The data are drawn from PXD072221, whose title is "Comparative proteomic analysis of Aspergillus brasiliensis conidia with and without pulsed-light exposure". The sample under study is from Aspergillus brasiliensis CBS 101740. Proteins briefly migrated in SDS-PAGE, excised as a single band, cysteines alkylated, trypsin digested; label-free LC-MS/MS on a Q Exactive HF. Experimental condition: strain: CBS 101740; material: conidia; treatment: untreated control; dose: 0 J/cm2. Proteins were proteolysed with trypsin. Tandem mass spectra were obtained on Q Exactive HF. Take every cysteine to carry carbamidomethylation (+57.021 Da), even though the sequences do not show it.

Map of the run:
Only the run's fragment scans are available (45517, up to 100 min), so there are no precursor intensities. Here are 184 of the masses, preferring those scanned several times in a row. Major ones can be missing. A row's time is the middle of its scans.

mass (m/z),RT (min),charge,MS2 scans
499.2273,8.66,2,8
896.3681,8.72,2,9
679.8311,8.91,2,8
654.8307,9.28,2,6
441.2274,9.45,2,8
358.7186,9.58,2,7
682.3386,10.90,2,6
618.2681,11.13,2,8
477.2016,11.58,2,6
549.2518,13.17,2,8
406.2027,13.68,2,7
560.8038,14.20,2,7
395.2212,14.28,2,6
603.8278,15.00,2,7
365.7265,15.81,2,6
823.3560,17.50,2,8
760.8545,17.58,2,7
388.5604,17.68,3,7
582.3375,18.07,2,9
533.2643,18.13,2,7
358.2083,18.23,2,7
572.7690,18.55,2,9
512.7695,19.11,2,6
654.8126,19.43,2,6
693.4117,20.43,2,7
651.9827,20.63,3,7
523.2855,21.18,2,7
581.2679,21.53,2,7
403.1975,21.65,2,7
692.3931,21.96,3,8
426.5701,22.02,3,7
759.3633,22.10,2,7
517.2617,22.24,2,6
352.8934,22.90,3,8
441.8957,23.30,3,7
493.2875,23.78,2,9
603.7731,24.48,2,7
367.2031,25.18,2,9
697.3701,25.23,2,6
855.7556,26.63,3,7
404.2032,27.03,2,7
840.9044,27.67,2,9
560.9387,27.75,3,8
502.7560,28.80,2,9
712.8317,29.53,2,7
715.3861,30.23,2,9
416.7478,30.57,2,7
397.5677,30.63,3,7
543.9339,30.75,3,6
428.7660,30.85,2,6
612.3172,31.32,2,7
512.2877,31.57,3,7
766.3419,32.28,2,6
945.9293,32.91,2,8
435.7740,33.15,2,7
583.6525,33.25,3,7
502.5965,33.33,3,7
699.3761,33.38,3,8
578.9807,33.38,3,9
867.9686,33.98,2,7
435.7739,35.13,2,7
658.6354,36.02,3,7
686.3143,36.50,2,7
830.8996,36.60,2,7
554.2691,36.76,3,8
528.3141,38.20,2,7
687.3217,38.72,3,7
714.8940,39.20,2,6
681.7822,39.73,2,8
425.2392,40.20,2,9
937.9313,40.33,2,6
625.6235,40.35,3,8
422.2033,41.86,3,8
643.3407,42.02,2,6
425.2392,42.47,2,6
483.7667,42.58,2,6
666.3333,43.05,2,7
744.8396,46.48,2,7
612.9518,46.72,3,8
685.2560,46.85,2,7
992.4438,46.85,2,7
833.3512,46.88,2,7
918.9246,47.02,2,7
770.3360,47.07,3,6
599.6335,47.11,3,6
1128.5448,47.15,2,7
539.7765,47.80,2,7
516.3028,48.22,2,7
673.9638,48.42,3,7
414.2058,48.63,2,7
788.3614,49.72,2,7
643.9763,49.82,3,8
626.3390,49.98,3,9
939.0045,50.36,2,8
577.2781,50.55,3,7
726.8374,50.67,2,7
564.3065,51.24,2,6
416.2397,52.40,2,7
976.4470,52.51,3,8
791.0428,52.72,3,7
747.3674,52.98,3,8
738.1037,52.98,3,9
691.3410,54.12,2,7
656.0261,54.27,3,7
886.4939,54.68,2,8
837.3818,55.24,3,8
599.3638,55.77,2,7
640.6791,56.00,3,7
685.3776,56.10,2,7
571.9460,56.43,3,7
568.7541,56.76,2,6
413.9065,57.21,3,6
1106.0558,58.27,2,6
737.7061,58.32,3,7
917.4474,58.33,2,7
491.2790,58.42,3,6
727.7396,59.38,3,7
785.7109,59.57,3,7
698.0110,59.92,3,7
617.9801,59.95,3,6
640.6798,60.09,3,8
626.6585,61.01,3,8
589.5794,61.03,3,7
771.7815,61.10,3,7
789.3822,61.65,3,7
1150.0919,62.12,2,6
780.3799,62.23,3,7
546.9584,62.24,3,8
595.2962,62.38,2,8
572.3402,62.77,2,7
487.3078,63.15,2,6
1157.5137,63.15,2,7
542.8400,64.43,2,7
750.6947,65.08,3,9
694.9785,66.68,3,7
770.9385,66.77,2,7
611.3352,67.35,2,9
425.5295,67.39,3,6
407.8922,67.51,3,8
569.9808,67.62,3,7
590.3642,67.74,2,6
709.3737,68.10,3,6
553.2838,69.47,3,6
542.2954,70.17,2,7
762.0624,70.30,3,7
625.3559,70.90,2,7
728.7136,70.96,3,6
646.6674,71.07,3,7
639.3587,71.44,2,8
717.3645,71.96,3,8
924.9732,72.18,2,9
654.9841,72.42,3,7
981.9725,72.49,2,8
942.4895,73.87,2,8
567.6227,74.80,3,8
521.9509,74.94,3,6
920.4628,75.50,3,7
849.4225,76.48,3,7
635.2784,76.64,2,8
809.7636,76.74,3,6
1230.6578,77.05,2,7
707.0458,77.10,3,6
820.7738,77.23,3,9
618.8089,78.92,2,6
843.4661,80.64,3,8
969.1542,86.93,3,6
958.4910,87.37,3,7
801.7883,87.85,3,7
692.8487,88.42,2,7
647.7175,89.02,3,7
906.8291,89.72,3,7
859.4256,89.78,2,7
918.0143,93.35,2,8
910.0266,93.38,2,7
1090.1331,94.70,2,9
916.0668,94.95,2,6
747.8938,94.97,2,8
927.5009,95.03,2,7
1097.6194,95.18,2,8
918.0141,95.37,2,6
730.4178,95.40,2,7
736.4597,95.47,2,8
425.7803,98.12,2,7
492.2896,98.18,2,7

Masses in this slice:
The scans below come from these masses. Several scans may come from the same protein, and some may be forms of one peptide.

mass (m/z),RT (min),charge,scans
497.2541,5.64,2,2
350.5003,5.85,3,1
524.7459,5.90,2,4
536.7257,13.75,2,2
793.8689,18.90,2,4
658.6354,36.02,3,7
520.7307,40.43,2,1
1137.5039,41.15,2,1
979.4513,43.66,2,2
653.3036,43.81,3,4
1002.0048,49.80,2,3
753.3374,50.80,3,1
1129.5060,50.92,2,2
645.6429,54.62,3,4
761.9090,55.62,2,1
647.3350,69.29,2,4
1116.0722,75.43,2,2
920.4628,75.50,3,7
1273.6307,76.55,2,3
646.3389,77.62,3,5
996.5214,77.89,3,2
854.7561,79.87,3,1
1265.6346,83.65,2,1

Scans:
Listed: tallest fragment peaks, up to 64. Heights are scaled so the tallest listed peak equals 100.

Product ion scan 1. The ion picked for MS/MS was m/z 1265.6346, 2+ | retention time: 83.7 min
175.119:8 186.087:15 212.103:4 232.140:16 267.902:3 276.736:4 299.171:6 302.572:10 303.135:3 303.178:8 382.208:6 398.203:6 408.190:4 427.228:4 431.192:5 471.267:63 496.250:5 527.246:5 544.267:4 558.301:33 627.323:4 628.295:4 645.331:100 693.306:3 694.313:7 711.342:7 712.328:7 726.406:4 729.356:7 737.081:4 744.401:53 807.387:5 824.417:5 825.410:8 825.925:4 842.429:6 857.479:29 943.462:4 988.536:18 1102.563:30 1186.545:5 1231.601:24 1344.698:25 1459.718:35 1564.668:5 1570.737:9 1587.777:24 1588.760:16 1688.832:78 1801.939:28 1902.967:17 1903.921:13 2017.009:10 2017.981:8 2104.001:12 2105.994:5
Fragment ions:
175.119  y1
186.087  b2
232.140  y2
299.171  b3
303.178  y3
427.228  b5
471.267  y5
496.250  b6-H2O
558.301  y6
627.323  y7-H2O
628.295  b7
645.331  y7
711.342  b8-H2O
712.328  b8-NH3
729.356  b8
744.401  y8
824.417  b9-H2O
825.410  b9-NH3
842.429  b9
857.479  y9
943.462  y18-NH3++
988.536  y10
1102.563  y11
1231.601  y12
1344.698  y13
1459.718  y14
1570.737  y15-NH3
1587.777  y15
1688.832  y16
1801.939  y17
1902.967  y18
2017.009  y19
2104.001  y20
Peptide matches:
- GQLGASNTITQDLENMLVSSPAAGR (prob. 0.99)
From: Nephrocystin 3-like N-terminal domain-containing protein (ASPBRDRAFT_162737, A0A1L9U5M6)

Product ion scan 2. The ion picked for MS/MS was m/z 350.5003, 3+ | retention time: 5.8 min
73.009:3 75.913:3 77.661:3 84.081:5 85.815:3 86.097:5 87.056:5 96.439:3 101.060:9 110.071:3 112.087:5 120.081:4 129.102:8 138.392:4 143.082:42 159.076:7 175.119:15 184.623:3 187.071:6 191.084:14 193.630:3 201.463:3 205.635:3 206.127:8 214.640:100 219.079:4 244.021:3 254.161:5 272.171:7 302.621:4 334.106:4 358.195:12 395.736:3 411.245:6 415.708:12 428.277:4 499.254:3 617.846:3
Fragment ions:
112.087  imm R-NH3
159.076  int. DA-CO
175.119  y1
187.071  int. DA
191.084  a2
206.127  y3-NH3++
214.640  y3++
219.079  b2
254.161  int. PR
334.106  b3
358.195  y6++
411.245  y3-NH3
415.708  y7++
428.277  y3
Peptide matches:
- SMDATDPRR via the M+1 peak (prob. 0.90)
From: Nephrocystin 3-like N-terminal domain-containing protein (ASPBRDRAFT_162737, A0A1L9U5M6)

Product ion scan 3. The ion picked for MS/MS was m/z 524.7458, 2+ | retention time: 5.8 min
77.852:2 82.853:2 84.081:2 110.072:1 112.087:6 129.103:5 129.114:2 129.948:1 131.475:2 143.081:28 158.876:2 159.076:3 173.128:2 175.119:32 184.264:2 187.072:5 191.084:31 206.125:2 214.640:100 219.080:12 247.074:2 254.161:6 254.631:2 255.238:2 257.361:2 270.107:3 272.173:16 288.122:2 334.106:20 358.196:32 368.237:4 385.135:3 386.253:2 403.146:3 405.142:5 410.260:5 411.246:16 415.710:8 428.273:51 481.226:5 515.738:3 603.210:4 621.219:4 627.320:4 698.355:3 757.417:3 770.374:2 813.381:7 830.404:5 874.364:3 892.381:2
Fragment ions:
112.087  imm R-NH3
129.114  imm R
159.076  int. DA-CO
175.119  y1
187.072  int. DA
191.084  a2
219.080  b2
247.074  int. MD
254.161  int. PR
334.106  b3
358.196  y6++
403.146  int. DATD
405.142  b4
410.260  y3-H2O
411.246  y3-NH3
415.710  y7++
428.273  y3
481.226  y8++
515.738  precursor-H2O++
603.210  b6-H2O
621.219  b6
627.320  y5-NH3
698.355  y6-NH3
813.381  y7-NH3
830.404  y7
874.364  b8
Peptide matches:
- SMDATDPRR (prob. 0.99)
From: Nephrocystin 3-like N-terminal domain-containing protein (ASPBRDRAFT_162737, A0A1L9U5M6)

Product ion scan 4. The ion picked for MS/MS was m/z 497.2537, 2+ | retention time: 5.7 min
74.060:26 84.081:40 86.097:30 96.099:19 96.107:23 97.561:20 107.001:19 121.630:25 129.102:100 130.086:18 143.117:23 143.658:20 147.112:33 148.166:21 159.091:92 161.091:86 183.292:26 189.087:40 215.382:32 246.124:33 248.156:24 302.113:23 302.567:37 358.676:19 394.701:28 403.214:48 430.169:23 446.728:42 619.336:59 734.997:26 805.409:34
Fragment ions:
74.060  a1
84.081  imm K-NH3
129.102  y1-H2O
130.086  y1-NH3
147.112  y1
159.091  imm W
161.091  a2
189.087  b2
248.156  y2
302.113  int. WD
394.701  y6-NH3++
403.214  y6++
430.169  int. WDQ
446.728  y7++
619.336  y5
805.409  y6
Peptide matches:
- TSWDQKTK (prob. 0.98)
From: Nephrocystin 3-like N-terminal domain-containing protein (ASPBRDRAFT_162737, A0A1L9U5M6)

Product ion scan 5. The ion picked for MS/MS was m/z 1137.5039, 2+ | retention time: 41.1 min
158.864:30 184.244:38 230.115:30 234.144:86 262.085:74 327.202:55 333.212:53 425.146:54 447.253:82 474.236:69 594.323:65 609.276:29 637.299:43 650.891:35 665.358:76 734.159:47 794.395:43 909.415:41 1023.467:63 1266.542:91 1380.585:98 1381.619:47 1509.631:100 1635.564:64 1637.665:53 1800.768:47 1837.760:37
Fragment ions:
234.144  y2
262.085  int. NM(+15.99)
327.202  b3
333.212  y3
425.146  int. NM(+15.99)Y
447.253  y4
474.236  b4
594.323  y5
637.299  b5
665.358  y6
794.395  y7
909.415  y8
1023.467  y9
1266.542  y11
1380.585  y12
1509.631  y13
1800.768  y15
Peptide matches:
- LVNM(+15.99)YQENDQNDEAFNVSK (prob. 0.99)
From: Nephrocystin 3-like N-terminal domain-containing protein (ASPBRDRAFT_162737, A0A1L9U5M6)

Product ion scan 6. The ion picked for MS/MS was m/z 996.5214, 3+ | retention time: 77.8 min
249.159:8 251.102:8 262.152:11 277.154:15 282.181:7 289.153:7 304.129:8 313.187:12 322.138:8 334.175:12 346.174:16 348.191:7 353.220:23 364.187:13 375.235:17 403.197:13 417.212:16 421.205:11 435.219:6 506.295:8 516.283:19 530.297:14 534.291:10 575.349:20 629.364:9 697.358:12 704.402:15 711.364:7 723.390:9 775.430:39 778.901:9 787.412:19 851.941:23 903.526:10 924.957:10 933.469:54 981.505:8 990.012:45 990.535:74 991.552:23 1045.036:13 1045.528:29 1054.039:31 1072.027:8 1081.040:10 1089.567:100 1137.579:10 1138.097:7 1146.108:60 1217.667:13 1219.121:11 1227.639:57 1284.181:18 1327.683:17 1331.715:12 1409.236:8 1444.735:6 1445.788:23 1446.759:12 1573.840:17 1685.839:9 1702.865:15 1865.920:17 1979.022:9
Fragment ions:
249.159  int. LY-CO
251.102  int. YS
262.152  y2
277.154  int. LY
304.129  int. AYS-H2O
313.187  int. LAQ
322.138  int. AYS
334.175  b3
346.174  int. YSL-H2O
348.191  int. YLA
364.187  int. YSL
375.235  y3
403.197  b4-H2O
421.205  b4
506.295  a5
516.283  b5-H2O
534.291  b5
575.349  y5
697.358  b6
704.402  y6
723.390  y13++
775.430  y7
778.901  y14-NH3++
787.412  y14++
851.941  y15++
903.526  y8
924.957  y16-NH3++
933.469  y16++
981.505  y17-NH3++
990.012  y17++
990.535  precursor-H2O+++
1045.036  y18-H2O++
1045.528  y18-NH3++
1054.039  y18++
1081.040  y19-NH3++
1089.567  y19++
1137.579  y20-NH3++
1146.108  y20++
1217.667  y11
1219.121  y21-NH3++
1227.639  y21++
1284.181  y22++
1327.683  y23++
1331.715  y12
1409.236  y24++
1444.735  y25++
1445.788  y13
1573.840  y14
1685.839  y15-NH3
1702.865  y15
1865.920  y16
1979.022  y17
Peptide matches:
- VAYSLYLAQLYEQNNQVSKAETVLSR (prob. 0.99)
From: Nephrocystin 3-like N-terminal domain-containing protein (ASPBRDRAFT_162737, A0A1L9U5M6)

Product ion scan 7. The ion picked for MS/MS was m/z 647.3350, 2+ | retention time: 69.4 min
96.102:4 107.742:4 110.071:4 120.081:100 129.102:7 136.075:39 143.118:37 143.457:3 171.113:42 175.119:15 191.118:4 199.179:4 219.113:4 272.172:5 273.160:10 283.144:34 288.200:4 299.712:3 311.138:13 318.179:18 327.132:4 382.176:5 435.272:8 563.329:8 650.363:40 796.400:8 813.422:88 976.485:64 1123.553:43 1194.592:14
Fragment ions:
120.081  imm F
136.075  imm Y
143.118  a2
171.113  b2
175.119  y1
191.118  int. AF-CO
219.113  int. AF
283.144  int. FY-CO
288.200  y2
311.138  int. FY
318.179  b3
327.132  int. YY
382.176  int. AFY
435.272  y3
563.329  y4
650.363  y5
796.400  y6-NH3
813.422  y6
976.485  y7
1123.553  y8
1194.592  y9
Peptide matches:
- VAFYYSQFLR (prob. 0.99)
From: Nephrocystin 3-like N-terminal domain-containing protein (ASPBRDRAFT_162737, A0A1L9U5M6)

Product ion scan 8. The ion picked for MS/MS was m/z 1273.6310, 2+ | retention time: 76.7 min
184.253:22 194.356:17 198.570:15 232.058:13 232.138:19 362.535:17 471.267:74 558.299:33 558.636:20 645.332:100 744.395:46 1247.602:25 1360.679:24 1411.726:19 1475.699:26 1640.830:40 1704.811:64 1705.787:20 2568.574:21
Against scan 1, this peptide measures about 15.99 Da heavier. Recurring here: that scan's y2, y5, y6, y7 and y8. Moved by the same mass: that scan's y12 to 1247.602, y13 to 1360.679, y14 to 1475.699, y16 to 1704.811.
Fragment ions:
232.138  y2
471.267  y5
558.299  y6
645.332  y7
744.395  y8
1247.602  y12
1360.679  y13
1475.699  y14
1704.811  y16
Peptide matches:
- GQLGASNTITQDLENM(+15.99)LVSSPAAGR (prob. 0.90)
From: Nephrocystin 3-like N-terminal domain-containing protein (ASPBRDRAFT_162737, A0A1L9U5M6)

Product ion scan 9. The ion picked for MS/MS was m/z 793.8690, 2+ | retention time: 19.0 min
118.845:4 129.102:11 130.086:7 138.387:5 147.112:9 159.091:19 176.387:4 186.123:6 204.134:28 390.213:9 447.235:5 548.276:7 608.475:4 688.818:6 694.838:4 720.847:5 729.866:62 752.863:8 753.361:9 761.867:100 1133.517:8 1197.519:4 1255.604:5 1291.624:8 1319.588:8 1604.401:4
Fragment ions:
129.102  y1-H2O
130.086  y1-NH3
147.112  y1
159.091  imm W
186.123  y2-H2O
204.134  y2
390.213  y3
447.235  y4
548.276  y5
761.867  precursor-CH4SO++
1133.517  b11-CH4SO
1197.519  b11
Peptide matches:
- SGTLREM(+15.99)TM(+15.99)TGWGK (prob. 0.90)
From: Nephrocystin 3-like N-terminal domain-containing protein (ASPBRDRAFT_162737, A0A1L9U5M6)

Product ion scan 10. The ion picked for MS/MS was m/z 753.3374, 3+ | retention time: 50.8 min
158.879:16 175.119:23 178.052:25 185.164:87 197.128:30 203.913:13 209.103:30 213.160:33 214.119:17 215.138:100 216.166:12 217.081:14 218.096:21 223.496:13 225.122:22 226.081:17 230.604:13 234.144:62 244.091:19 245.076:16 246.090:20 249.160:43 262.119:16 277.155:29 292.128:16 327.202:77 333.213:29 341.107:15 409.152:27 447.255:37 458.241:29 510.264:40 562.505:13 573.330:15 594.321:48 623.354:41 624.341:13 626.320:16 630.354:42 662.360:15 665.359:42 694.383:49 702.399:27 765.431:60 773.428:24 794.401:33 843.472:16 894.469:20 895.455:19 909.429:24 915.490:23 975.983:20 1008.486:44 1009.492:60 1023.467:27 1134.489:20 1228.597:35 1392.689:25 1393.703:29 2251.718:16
Relative to scan 5, the neutral mass is about 16.00 Da lighter. The peaks in common include scan 5's y2, y3, y4, y5, y6, y7, y8 and y9. Shifted by that mass: that scan's b4 to 458.241.
Fragment ions:
185.164  a2
213.160  b2
234.144  y2
327.202  b3
333.213  y3
409.152  int. NMY
447.255  y4
458.241  b4
594.321  y5
665.359  y6
794.401  y7
909.429  y8
1023.467  y9
Peptide matches:
- LVNMYQENDQNDEAFNVSK (prob. 0.99)
From: Nephrocystin 3-like N-terminal domain-containing protein (ASPBRDRAFT_162737, A0A1L9U5M6)
Another precursor seems to contribute: EIGSSM(+15.99)DKPSSINEAAITSFR/3 at m/z 752.70, with y1 175.119, y4 510.264, y5 623.354, y6 694.383, y8 894.469

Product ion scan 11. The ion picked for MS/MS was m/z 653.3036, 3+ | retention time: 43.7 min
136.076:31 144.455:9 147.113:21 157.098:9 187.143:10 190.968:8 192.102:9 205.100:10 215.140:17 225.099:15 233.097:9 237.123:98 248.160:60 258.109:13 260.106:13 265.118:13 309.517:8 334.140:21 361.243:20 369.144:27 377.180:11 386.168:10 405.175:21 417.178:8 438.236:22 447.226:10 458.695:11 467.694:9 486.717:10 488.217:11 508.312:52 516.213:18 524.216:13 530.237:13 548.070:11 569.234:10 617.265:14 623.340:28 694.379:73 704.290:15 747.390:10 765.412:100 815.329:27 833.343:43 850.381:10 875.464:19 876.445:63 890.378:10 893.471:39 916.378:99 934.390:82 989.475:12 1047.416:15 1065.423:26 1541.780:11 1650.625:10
Fragment ions:
136.076  imm Y
147.113  y1
187.143  int. LT-CO
205.100  int. TM-CO
215.140  int. LT
225.099  int. HS
233.097  int. TM
237.123  a2
248.160  y2
258.109  int. AAD
260.106  int. MQ
265.118  b2
334.140  int. ADF
361.243  y3
386.168  int. QAAD
405.175  int. AADF
417.178  b8++
438.236  y8-H2O++
447.226  int. ADFL
458.695  b9-H2O++
467.694  b9++
508.312  y4
524.216  b10-H2O++
530.237  b5
617.265  b6
623.340  y5
694.379  y6
704.290  b7
765.412  y7
815.329  b8-H2O
833.343  b8
875.464  y8-H2O
876.445  y8-NH3
893.471  y8
916.378  b9-H2O
934.390  b9
1047.416  b10-H2O
1065.423  b10
Peptide matches:
- TYGAHSSETMQAADFLTK (prob. 0.99)
From: Nephrocystin 3-like N-terminal domain-containing protein (ASPBRDRAFT_162737, A0A1L9U5M6)

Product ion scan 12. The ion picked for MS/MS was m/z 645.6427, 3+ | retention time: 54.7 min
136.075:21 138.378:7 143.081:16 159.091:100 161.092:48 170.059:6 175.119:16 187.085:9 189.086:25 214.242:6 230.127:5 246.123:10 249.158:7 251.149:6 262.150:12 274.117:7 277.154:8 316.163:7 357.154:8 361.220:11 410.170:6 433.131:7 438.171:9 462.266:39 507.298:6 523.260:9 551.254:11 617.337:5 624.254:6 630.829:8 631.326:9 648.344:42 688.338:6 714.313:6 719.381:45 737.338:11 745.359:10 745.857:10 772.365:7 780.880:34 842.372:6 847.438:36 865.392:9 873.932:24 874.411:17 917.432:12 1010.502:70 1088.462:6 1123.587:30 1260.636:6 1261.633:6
Fragment ions:
136.075  imm Y
159.091  imm W
161.092  a2
175.119  y1
189.086  b2
246.123  int. SW-CO
249.158  int. LY-CO
251.149  int. HL
262.150  y2
274.117  int. SW
277.154  int. LY
316.163  y5-NH3++
357.154  b3-H2O
361.220  y3
438.171  int. ANDH
462.266  y4
630.829  y10++
631.326  y10++ iso1
648.344  y5
688.338  y11++
719.381  y6
745.359  y12++
745.857  y12++ iso1
772.365  y13-NH3++
780.880  y13++
847.438  y7
917.432  y15++
1010.502  y8
1123.587  y9
1260.636  y10
1261.633  y10 iso1
Peptide matches:
- TSWANDHLYQAWTVSR (prob. 0.99)
From: Nephrocystin 3-like N-terminal domain-containing protein (ASPBRDRAFT_162737, A0A1L9U5M6)

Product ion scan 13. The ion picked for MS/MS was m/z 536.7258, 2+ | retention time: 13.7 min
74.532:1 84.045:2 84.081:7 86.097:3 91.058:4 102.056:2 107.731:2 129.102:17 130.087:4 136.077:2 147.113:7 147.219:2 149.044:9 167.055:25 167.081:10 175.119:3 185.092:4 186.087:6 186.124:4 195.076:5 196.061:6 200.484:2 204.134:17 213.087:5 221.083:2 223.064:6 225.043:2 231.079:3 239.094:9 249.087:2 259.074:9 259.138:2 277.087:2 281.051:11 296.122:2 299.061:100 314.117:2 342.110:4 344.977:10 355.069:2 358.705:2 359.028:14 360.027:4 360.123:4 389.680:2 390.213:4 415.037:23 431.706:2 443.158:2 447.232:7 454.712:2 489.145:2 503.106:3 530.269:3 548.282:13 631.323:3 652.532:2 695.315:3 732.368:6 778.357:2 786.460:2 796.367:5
Compared with scan 9, this peptide measures about 514.29 Da lighter. Recurring here: that scan's y1, y2, y3, y4 and y5.
Fragment ions:
84.045  imm E-H2O
84.081  imm K-NH3
102.056  a1
129.102  y1-H2O
130.087  y1-NH3
147.113  y1
186.124  y2-H2O
204.134  y2
213.087  b2-CH4SO
249.087  a2
259.074  b2-H2O
277.087  b2
360.123  b3-H2O
389.680  y7-H2O++
390.213  y3
447.232  y4
530.269  y5-H2O
548.282  y5
631.323  y6-CH4SO
695.315  y6
732.368  y7-CH4SO
778.357  y7-H2O
796.367  y7
Peptide matches:
- EM(+15.99)TM(+15.99)TGWGK (prob. 0.99)
From: Nephrocystin 3-like N-terminal domain-containing protein (ASPBRDRAFT_162737, A0A1L9U5M6)

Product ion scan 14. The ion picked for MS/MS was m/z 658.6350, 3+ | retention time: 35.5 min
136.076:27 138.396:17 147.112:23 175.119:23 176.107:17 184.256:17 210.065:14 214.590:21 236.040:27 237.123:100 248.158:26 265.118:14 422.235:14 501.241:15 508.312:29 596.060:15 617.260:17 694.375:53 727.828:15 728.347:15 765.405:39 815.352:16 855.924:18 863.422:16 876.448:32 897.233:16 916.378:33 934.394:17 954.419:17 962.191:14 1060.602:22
Against scan 11, this peptide measures about 15.99 Da heavier. Shared peaks include that scan's b2, b6, b9, y1, y2, y4, y6 and y7.
Fragment ions:
136.076  imm Y
147.112  y1
237.123  a2
248.158  y2
265.118  b2
508.312  y4
617.260  b6
694.375  y6
765.405  y7
876.448  y8-NH3
916.378  b9-H2O
934.394  b9
Peptide matches:
- TYGAHSSETM(+15.99)QAADFLTK (prob. 0.90)
From: Nephrocystin 3-like N-terminal domain-containing protein (ASPBRDRAFT_162737, A0A1L9U5M6)

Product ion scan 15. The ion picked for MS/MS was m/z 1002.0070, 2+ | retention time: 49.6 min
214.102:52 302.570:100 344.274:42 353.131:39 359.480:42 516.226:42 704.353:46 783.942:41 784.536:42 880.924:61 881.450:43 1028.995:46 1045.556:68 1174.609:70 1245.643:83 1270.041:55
Fragment ions:
516.226  b5
704.353  y6
880.924  y17++
1045.556  y10
1174.609  y11
1245.643  y12
Peptide matches:
- ELSADLEAEGGVKSPEMLK (prob. 0.90)
From: Nephrocystin 3-like N-terminal domain-containing protein (ASPBRDRAFT_162737, A0A1L9U5M6)

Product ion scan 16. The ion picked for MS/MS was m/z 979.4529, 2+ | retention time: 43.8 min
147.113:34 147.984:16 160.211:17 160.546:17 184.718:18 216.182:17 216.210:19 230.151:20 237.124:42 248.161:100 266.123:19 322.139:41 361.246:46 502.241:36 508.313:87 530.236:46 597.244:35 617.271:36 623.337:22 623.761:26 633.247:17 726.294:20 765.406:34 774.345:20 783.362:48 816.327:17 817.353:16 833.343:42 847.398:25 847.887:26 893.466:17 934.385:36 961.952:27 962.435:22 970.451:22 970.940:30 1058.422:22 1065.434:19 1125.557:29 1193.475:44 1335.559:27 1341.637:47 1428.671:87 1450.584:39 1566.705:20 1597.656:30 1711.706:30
The same neutral mass as scan 11, at another charge and at about the same time. Shared peaks include scan 11's b10, y1, y2, y3, y4, y5, y7 and y8.
Fragment ions:
147.113  y1
230.151  y2-H2O
237.124  a2
248.161  y2
266.123  int. GAH
322.139  b3
361.246  y3
502.241  a5
508.313  y4
530.236  b5
597.244  b11++
617.271  b6
623.337  y5
623.761  b12-H2O++
765.406  y7
783.362  y14++
833.343  b8
847.398  y16++
893.466  y8
934.385  b9
970.451  precursor-H2O++
970.940  precursor-NH3++
1065.434  b10
1125.557  y10
1193.475  b11
1335.559  b13
1341.637  y12
1428.671  y13
1450.584  b14
1597.656  b15
Peptide matches:
- TYGAHSSETMQAADFLTK (prob. 0.99)
From: Nephrocystin 3-like N-terminal domain-containing protein (ASPBRDRAFT_162737, A0A1L9U5M6)

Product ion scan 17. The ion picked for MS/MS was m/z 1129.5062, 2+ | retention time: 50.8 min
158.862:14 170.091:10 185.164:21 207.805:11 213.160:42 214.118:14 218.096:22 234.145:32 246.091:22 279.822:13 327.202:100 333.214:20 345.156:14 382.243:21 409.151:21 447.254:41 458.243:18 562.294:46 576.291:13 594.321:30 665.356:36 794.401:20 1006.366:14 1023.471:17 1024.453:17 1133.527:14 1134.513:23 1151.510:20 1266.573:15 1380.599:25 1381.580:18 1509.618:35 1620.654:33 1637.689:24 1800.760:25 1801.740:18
Same neutral mass as scan 10, at another charge and at about the same time. Shared peaks include scan 10's b4, y2, y3, y4, y5, y6, y7 and y9.
Fragment ions:
185.164  a2
213.160  b2
214.118  int. VN
218.096  int. NM-CO
234.145  y2
246.091  int. NM
327.202  b3
333.214  y3
345.156  int. VNM
409.151  int. NMY
447.254  y4
458.243  b4
594.321  y5
665.356  y6
794.401  y7
1023.471  y9
1133.527  y10-H2O
1134.513  y10-NH3
1266.573  y11
1380.599  y12
1509.618  y13
1620.654  y14-NH3
1637.689  y14
1800.760  y15
Peptide matches:
- LVNMYQENDQNDEAFNVSK (prob. 0.99)
From: Nephrocystin 3-like N-terminal domain-containing protein (ASPBRDRAFT_162737, A0A1L9U5M6)

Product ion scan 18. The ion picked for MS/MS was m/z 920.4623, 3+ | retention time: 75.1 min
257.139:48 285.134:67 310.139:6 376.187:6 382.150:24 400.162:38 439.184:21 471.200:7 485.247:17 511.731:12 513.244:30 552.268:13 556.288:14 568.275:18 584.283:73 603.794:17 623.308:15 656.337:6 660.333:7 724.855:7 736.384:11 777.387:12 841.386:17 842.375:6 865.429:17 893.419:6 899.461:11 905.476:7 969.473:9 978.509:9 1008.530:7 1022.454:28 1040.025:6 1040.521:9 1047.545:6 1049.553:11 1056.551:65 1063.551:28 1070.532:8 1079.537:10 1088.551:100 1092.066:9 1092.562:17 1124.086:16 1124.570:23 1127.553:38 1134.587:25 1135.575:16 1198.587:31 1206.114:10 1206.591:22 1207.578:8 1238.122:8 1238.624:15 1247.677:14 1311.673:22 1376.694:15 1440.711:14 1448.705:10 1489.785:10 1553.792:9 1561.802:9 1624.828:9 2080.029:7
Fragment ions:
257.139  a2
285.134  b2
310.139  int. PPD
376.187  int. FDI
382.150  b3-H2O
400.162  b3
439.184  int. PPDE
485.247  y7++
511.731  b9++
513.244  b4
552.268  int. PPDEL
556.288  a5
568.275  b10++
584.283  b5
603.794  b11++
623.308  int. PPDELA
656.337  y11++
660.333  b12++
724.855  b13++
777.387  y6-CH4SO
841.386  y6
893.419  b8
969.473  y7
1022.454  b9
1040.025  y18++
1040.521  y18++ iso1
1056.551  y19-CH4SO++
1063.551  y9-CH4SO
1070.532  y8
1079.537  y19-H2O++
1088.551  y19++
1127.553  y9
1134.587  y10-CH4SO
1198.587  y10
1206.591  b11
1238.122  y22++
1238.624  y22++ iso1
1247.677  y11-CH4SO
1311.673  y11
1440.711  y12
1448.705  b13
1553.792  y13
1561.802  b14
1624.828  y14
Peptide matches:
- HFDIAPPDELALELAGTKYENM(+15.99)LR (prob. 0.99)
From: Nephrocystin 3-like N-terminal domain-containing protein (ASPBRDRAFT_162737, A0A1L9U5M6)

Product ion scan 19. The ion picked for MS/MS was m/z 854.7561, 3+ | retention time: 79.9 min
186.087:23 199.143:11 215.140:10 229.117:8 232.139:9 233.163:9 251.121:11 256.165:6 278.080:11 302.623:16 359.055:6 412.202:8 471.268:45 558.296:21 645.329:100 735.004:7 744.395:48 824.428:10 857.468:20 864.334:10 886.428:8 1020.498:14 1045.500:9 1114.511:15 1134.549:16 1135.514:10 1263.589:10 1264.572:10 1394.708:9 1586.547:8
Fragment ions:
186.087  b2
215.140  int. TI
229.117  int. DL
232.139  y2
278.080  int. NM(+31.99)
471.268  y5
558.296  y6
645.329  y7
744.395  y8
824.428  b9-H2O
857.468  y9
1020.498  y10
1134.549  y11
1263.589  y12
Peptide matches:
- GQLGASNTITQDLENM(+31.99)LVSSPAAGR (prob. 0.40)
From: Nephrocystin 3-like N-terminal domain-containing protein (ASPBRDRAFT_162737, A0A1L9U5M6), if the peptide is right

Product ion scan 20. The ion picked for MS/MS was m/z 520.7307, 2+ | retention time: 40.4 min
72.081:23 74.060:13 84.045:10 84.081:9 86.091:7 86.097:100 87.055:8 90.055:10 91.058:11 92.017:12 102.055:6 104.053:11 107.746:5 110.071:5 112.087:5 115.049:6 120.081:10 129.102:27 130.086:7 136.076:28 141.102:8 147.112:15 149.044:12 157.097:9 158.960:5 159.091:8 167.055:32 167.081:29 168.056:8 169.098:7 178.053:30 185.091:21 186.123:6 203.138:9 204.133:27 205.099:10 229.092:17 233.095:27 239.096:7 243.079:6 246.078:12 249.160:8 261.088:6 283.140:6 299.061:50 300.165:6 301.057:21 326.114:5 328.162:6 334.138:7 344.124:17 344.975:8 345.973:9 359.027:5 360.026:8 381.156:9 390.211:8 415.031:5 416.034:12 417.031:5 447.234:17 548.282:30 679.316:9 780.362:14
Compared with scan 13, this peptide measures about 31.99 Da lighter. The peaks in common include that scan's y1, y2, y3, y4 and y5.
Fragment ions:
74.060  imm T
84.045  imm E-H2O
84.081  imm K-NH3
102.055  a1
104.053  imm M
129.102  y1-H2O
130.086  y1-NH3
147.112  y1
159.091  imm W
186.123  y2-H2O
204.133  y2
233.095  a2
243.079  b2-H2O
261.088  b2
334.138  a3
344.124  b3-H2O
390.211  y3
447.234  y4
548.282  y5
679.316  y6
780.362  y7
Peptide matches:
- EMTMTGWGK (prob. 0.99)
From: Nephrocystin 3-like N-terminal domain-containing protein (ASPBRDRAFT_162737, A0A1L9U5M6)

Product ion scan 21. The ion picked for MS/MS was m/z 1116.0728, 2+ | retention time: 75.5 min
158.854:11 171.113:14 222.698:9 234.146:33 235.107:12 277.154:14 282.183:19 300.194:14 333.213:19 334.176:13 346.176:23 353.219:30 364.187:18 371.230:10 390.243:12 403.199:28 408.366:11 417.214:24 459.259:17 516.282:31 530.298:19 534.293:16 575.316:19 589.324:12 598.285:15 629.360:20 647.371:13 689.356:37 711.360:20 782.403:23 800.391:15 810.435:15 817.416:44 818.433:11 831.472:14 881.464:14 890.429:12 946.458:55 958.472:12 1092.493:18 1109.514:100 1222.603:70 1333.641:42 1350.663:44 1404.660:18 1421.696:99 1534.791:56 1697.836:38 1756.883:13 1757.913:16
Compared with scan 6, this peptide measures about 756.41 Da lighter. Shared peaks include that scan's b3 and b5. Moved by the same mass: scan 6's y12 to 575.316 (y5 here), y14 to 817.416 (y7 here), y15 to 946.458 (y8 here), y16 to 1109.514 (y9 here), y17 to 1222.603 (y10 here).
Fragment ions:
171.113  b2
234.146  y2
235.107  int. AY
277.154  int. LY
333.213  y3
334.176  b3
346.176  int. YSL-H2O
364.187  int. YSL
403.199  b4-H2O
516.282  b5-H2O
534.293  b5
575.316  y5
689.356  y6
711.360  y12++
800.391  y7-NH3
810.435  b7
817.416  y7
881.464  b8
946.458  y8
1092.493  y9-NH3
1109.514  y9
1222.603  y10
1333.641  y11-NH3
1350.663  y11
1404.660  y12-NH3
1421.696  y12
1534.791  y13
1697.836  y14
Peptide matches:
- VAYSLYLAQLYEQNNQVSK (prob. 0.99)
From: Nephrocystin 3-like N-terminal domain-containing protein (ASPBRDRAFT_162737, A0A1L9U5M6)

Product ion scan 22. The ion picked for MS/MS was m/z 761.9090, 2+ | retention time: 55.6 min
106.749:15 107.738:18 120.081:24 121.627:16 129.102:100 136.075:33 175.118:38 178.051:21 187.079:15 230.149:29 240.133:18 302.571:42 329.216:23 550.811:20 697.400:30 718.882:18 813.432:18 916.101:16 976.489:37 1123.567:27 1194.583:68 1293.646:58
Compared with scan 7, the neutral mass is about 229.15 Da heavier. Recurring here: that scan's y1, y6, y7, y8 and y9.
Fragment ions:
120.081  imm F
136.075  imm Y
175.118  y1
230.149  b2
329.216  b3
813.432  y6
976.489  y7
1123.567  y8
1194.583  y9
1293.646  y10
Peptide matches:
- TKVAFYYSQFLR (prob. 0.99)
From: Nephrocystin 3-like N-terminal domain-containing protein (ASPBRDRAFT_162737, A0A1L9U5M6)

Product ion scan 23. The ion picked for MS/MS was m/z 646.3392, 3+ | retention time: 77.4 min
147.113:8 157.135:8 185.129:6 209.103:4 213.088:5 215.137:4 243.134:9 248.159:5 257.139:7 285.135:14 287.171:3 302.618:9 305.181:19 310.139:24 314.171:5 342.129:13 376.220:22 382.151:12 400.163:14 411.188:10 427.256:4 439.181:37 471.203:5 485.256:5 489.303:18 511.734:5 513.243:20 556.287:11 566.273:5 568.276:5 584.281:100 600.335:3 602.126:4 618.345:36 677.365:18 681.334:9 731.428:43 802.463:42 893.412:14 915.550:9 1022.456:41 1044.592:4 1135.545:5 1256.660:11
Compared with scan 18, this peptide measures about 822.37 Da lighter. Recurring here: scan 18's b2, b3, b4, b5, b8, b9, b9++ and b10++. Moved by the same mass: scan 18's y8 to 248.159 (y2 here), y9 to 305.181 (y3 here), y10 to 376.220 (y4 here), y11 to 489.303 (y5 here), y12 to 618.345 (y6 here).
Fragment ions:
147.113  y1
157.135  int. IA-CO
185.129  int. IA
213.088  int. PD
215.137  int. EL-CO
243.134  int. EL
248.159  y2
257.139  a2
285.135  b2
287.171  y3-H2O
305.181  y3
310.139  int. PPD
314.171  int. ELA
342.129  int. PDE
376.220  y4
382.151  b3-H2O
400.163  b3
427.256  int. ELAL
439.181  int. PPDE
489.303  y5
511.734  b9++
513.243  b4
556.287  a5
566.273  b5-H2O
568.276  b10++
584.281  b5
600.335  y6-H2O
618.345  y6
677.365  y13++
681.334  b6
731.428  y7
802.463  y8
893.412  b8
915.550  y9
1022.456  b9
1044.592  y10
1135.545  b10
1256.660  y12
Peptide matches:
- HFDIAPPDELALELAGTK (prob. 0.99)
From: Nephrocystin 3-like N-terminal domain-containing protein (ASPBRDRAFT_162737, A0A1L9U5M6)

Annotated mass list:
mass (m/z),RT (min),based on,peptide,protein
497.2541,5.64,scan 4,TSWDQKTK,Nephrocystin 3-like N-terminal domain-containing protein (A0A1L9U5M6)
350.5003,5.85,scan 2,SMDATDPRR via the M+1 peak,Nephrocystin 3-like N-terminal domain-containing protein (A0A1L9U5M6)
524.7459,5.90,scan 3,SMDATDPRR,Nephrocystin 3-like N-terminal domain-containing protein (A0A1L9U5M6)
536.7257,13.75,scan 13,EM(+15.99)TM(+15.99)TGWGK,Nephrocystin 3-like N-terminal domain-containing protein (A0A1L9U5M6)
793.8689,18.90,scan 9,SGTLREM(+15.99)TM(+15.99)TGWGK,Nephrocystin 3-like N-terminal domain-containing protein (A0A1L9U5M6)
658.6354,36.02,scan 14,TYGAHSSETM(+15.99)QAADFLTK,Nephrocystin 3-like N-terminal domain-containing protein (A0A1L9U5M6)
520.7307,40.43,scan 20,EMTMTGWGK,Nephrocystin 3-like N-terminal domain-containing protein (A0A1L9U5M6)
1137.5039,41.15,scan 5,LVNM(+15.99)YQENDQNDEAFNVSK,Nephrocystin 3-like N-terminal domain-containing protein (A0A1L9U5M6)
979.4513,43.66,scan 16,TYGAHSSETMQAADFLTK,Nephrocystin 3-like N-terminal domain-containing protein (A0A1L9U5M6)
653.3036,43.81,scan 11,TYGAHSSETMQAADFLTK,Nephrocystin 3-like N-terminal domain-containing protein (A0A1L9U5M6)
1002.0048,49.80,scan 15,ELSADLEAEGGVKSPEMLK,Nephrocystin 3-like N-terminal domain-containing protein (A0A1L9U5M6)
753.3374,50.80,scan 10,LVNMYQENDQNDEAFNVSK,Nephrocystin 3-like N-terminal domain-containing protein (A0A1L9U5M6)
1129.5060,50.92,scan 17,LVNMYQENDQNDEAFNVSK,Nephrocystin 3-like N-terminal domain-containing protein (A0A1L9U5M6)
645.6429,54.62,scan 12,TSWANDHLYQAWTVSR,Nephrocystin 3-like N-terminal domain-containing protein (A0A1L9U5M6)
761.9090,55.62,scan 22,TKVAFYYSQFLR,Nephrocystin 3-like N-terminal domain-containing protein (A0A1L9U5M6)
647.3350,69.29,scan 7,VAFYYSQFLR,Nephrocystin 3-like N-terminal domain-containing protein (A0A1L9U5M6)
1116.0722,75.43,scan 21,VAYSLYLAQLYEQNNQVSK,Nephrocystin 3-like N-terminal domain-containing protein (A0A1L9U5M6)
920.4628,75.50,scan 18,HFDIAPPDELALELAGTKYENM(+15.99)LR,Nephrocystin 3-like N-terminal domain-containing protein (A0A1L9U5M6)
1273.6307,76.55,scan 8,GQLGASNTITQDLENM(+15.99)LVSSPAAGR,Nephrocystin 3-like N-terminal domain-containing protein (A0A1L9U5M6)
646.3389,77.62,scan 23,HFDIAPPDELALELAGTK,Nephrocystin 3-like N-terminal domain-containing protein (A0A1L9U5M6)
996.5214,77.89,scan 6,VAYSLYLAQLYEQNNQVSKAETVLSR,Nephrocystin 3-like N-terminal domain-containing protein (A0A1L9U5M6)
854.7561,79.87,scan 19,GQLGASNTITQDLENM(+31.99)LVSSPAAGR (only a guess),"Nephrocystin 3-like N-terminal domain-containing protein (A0A1L9U5M6), if the peptide is right"
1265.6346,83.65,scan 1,GQLGASNTITQDLENMLVSSPAAGR,Nephrocystin 3-like N-terminal domain-containing protein (A0A1L9U5M6)

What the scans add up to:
- Scans 1, 2, 3, 4, 5, 6, 7, 8, 9, 10, 11, 12, 13, 14, 15, 16, 17, 18, 20, 21, 22 and 23: 15 peptides of Nephrocystin 3-like N-terminal domain-containing protein (ASPBRDRAFT_162737, A0A1L9U5M6). These scans cover residues 764-804, 812-825, 840-858, 867-943, 957-974 and 988-1006 of its 2001 residues. Scan 19 may belong here too.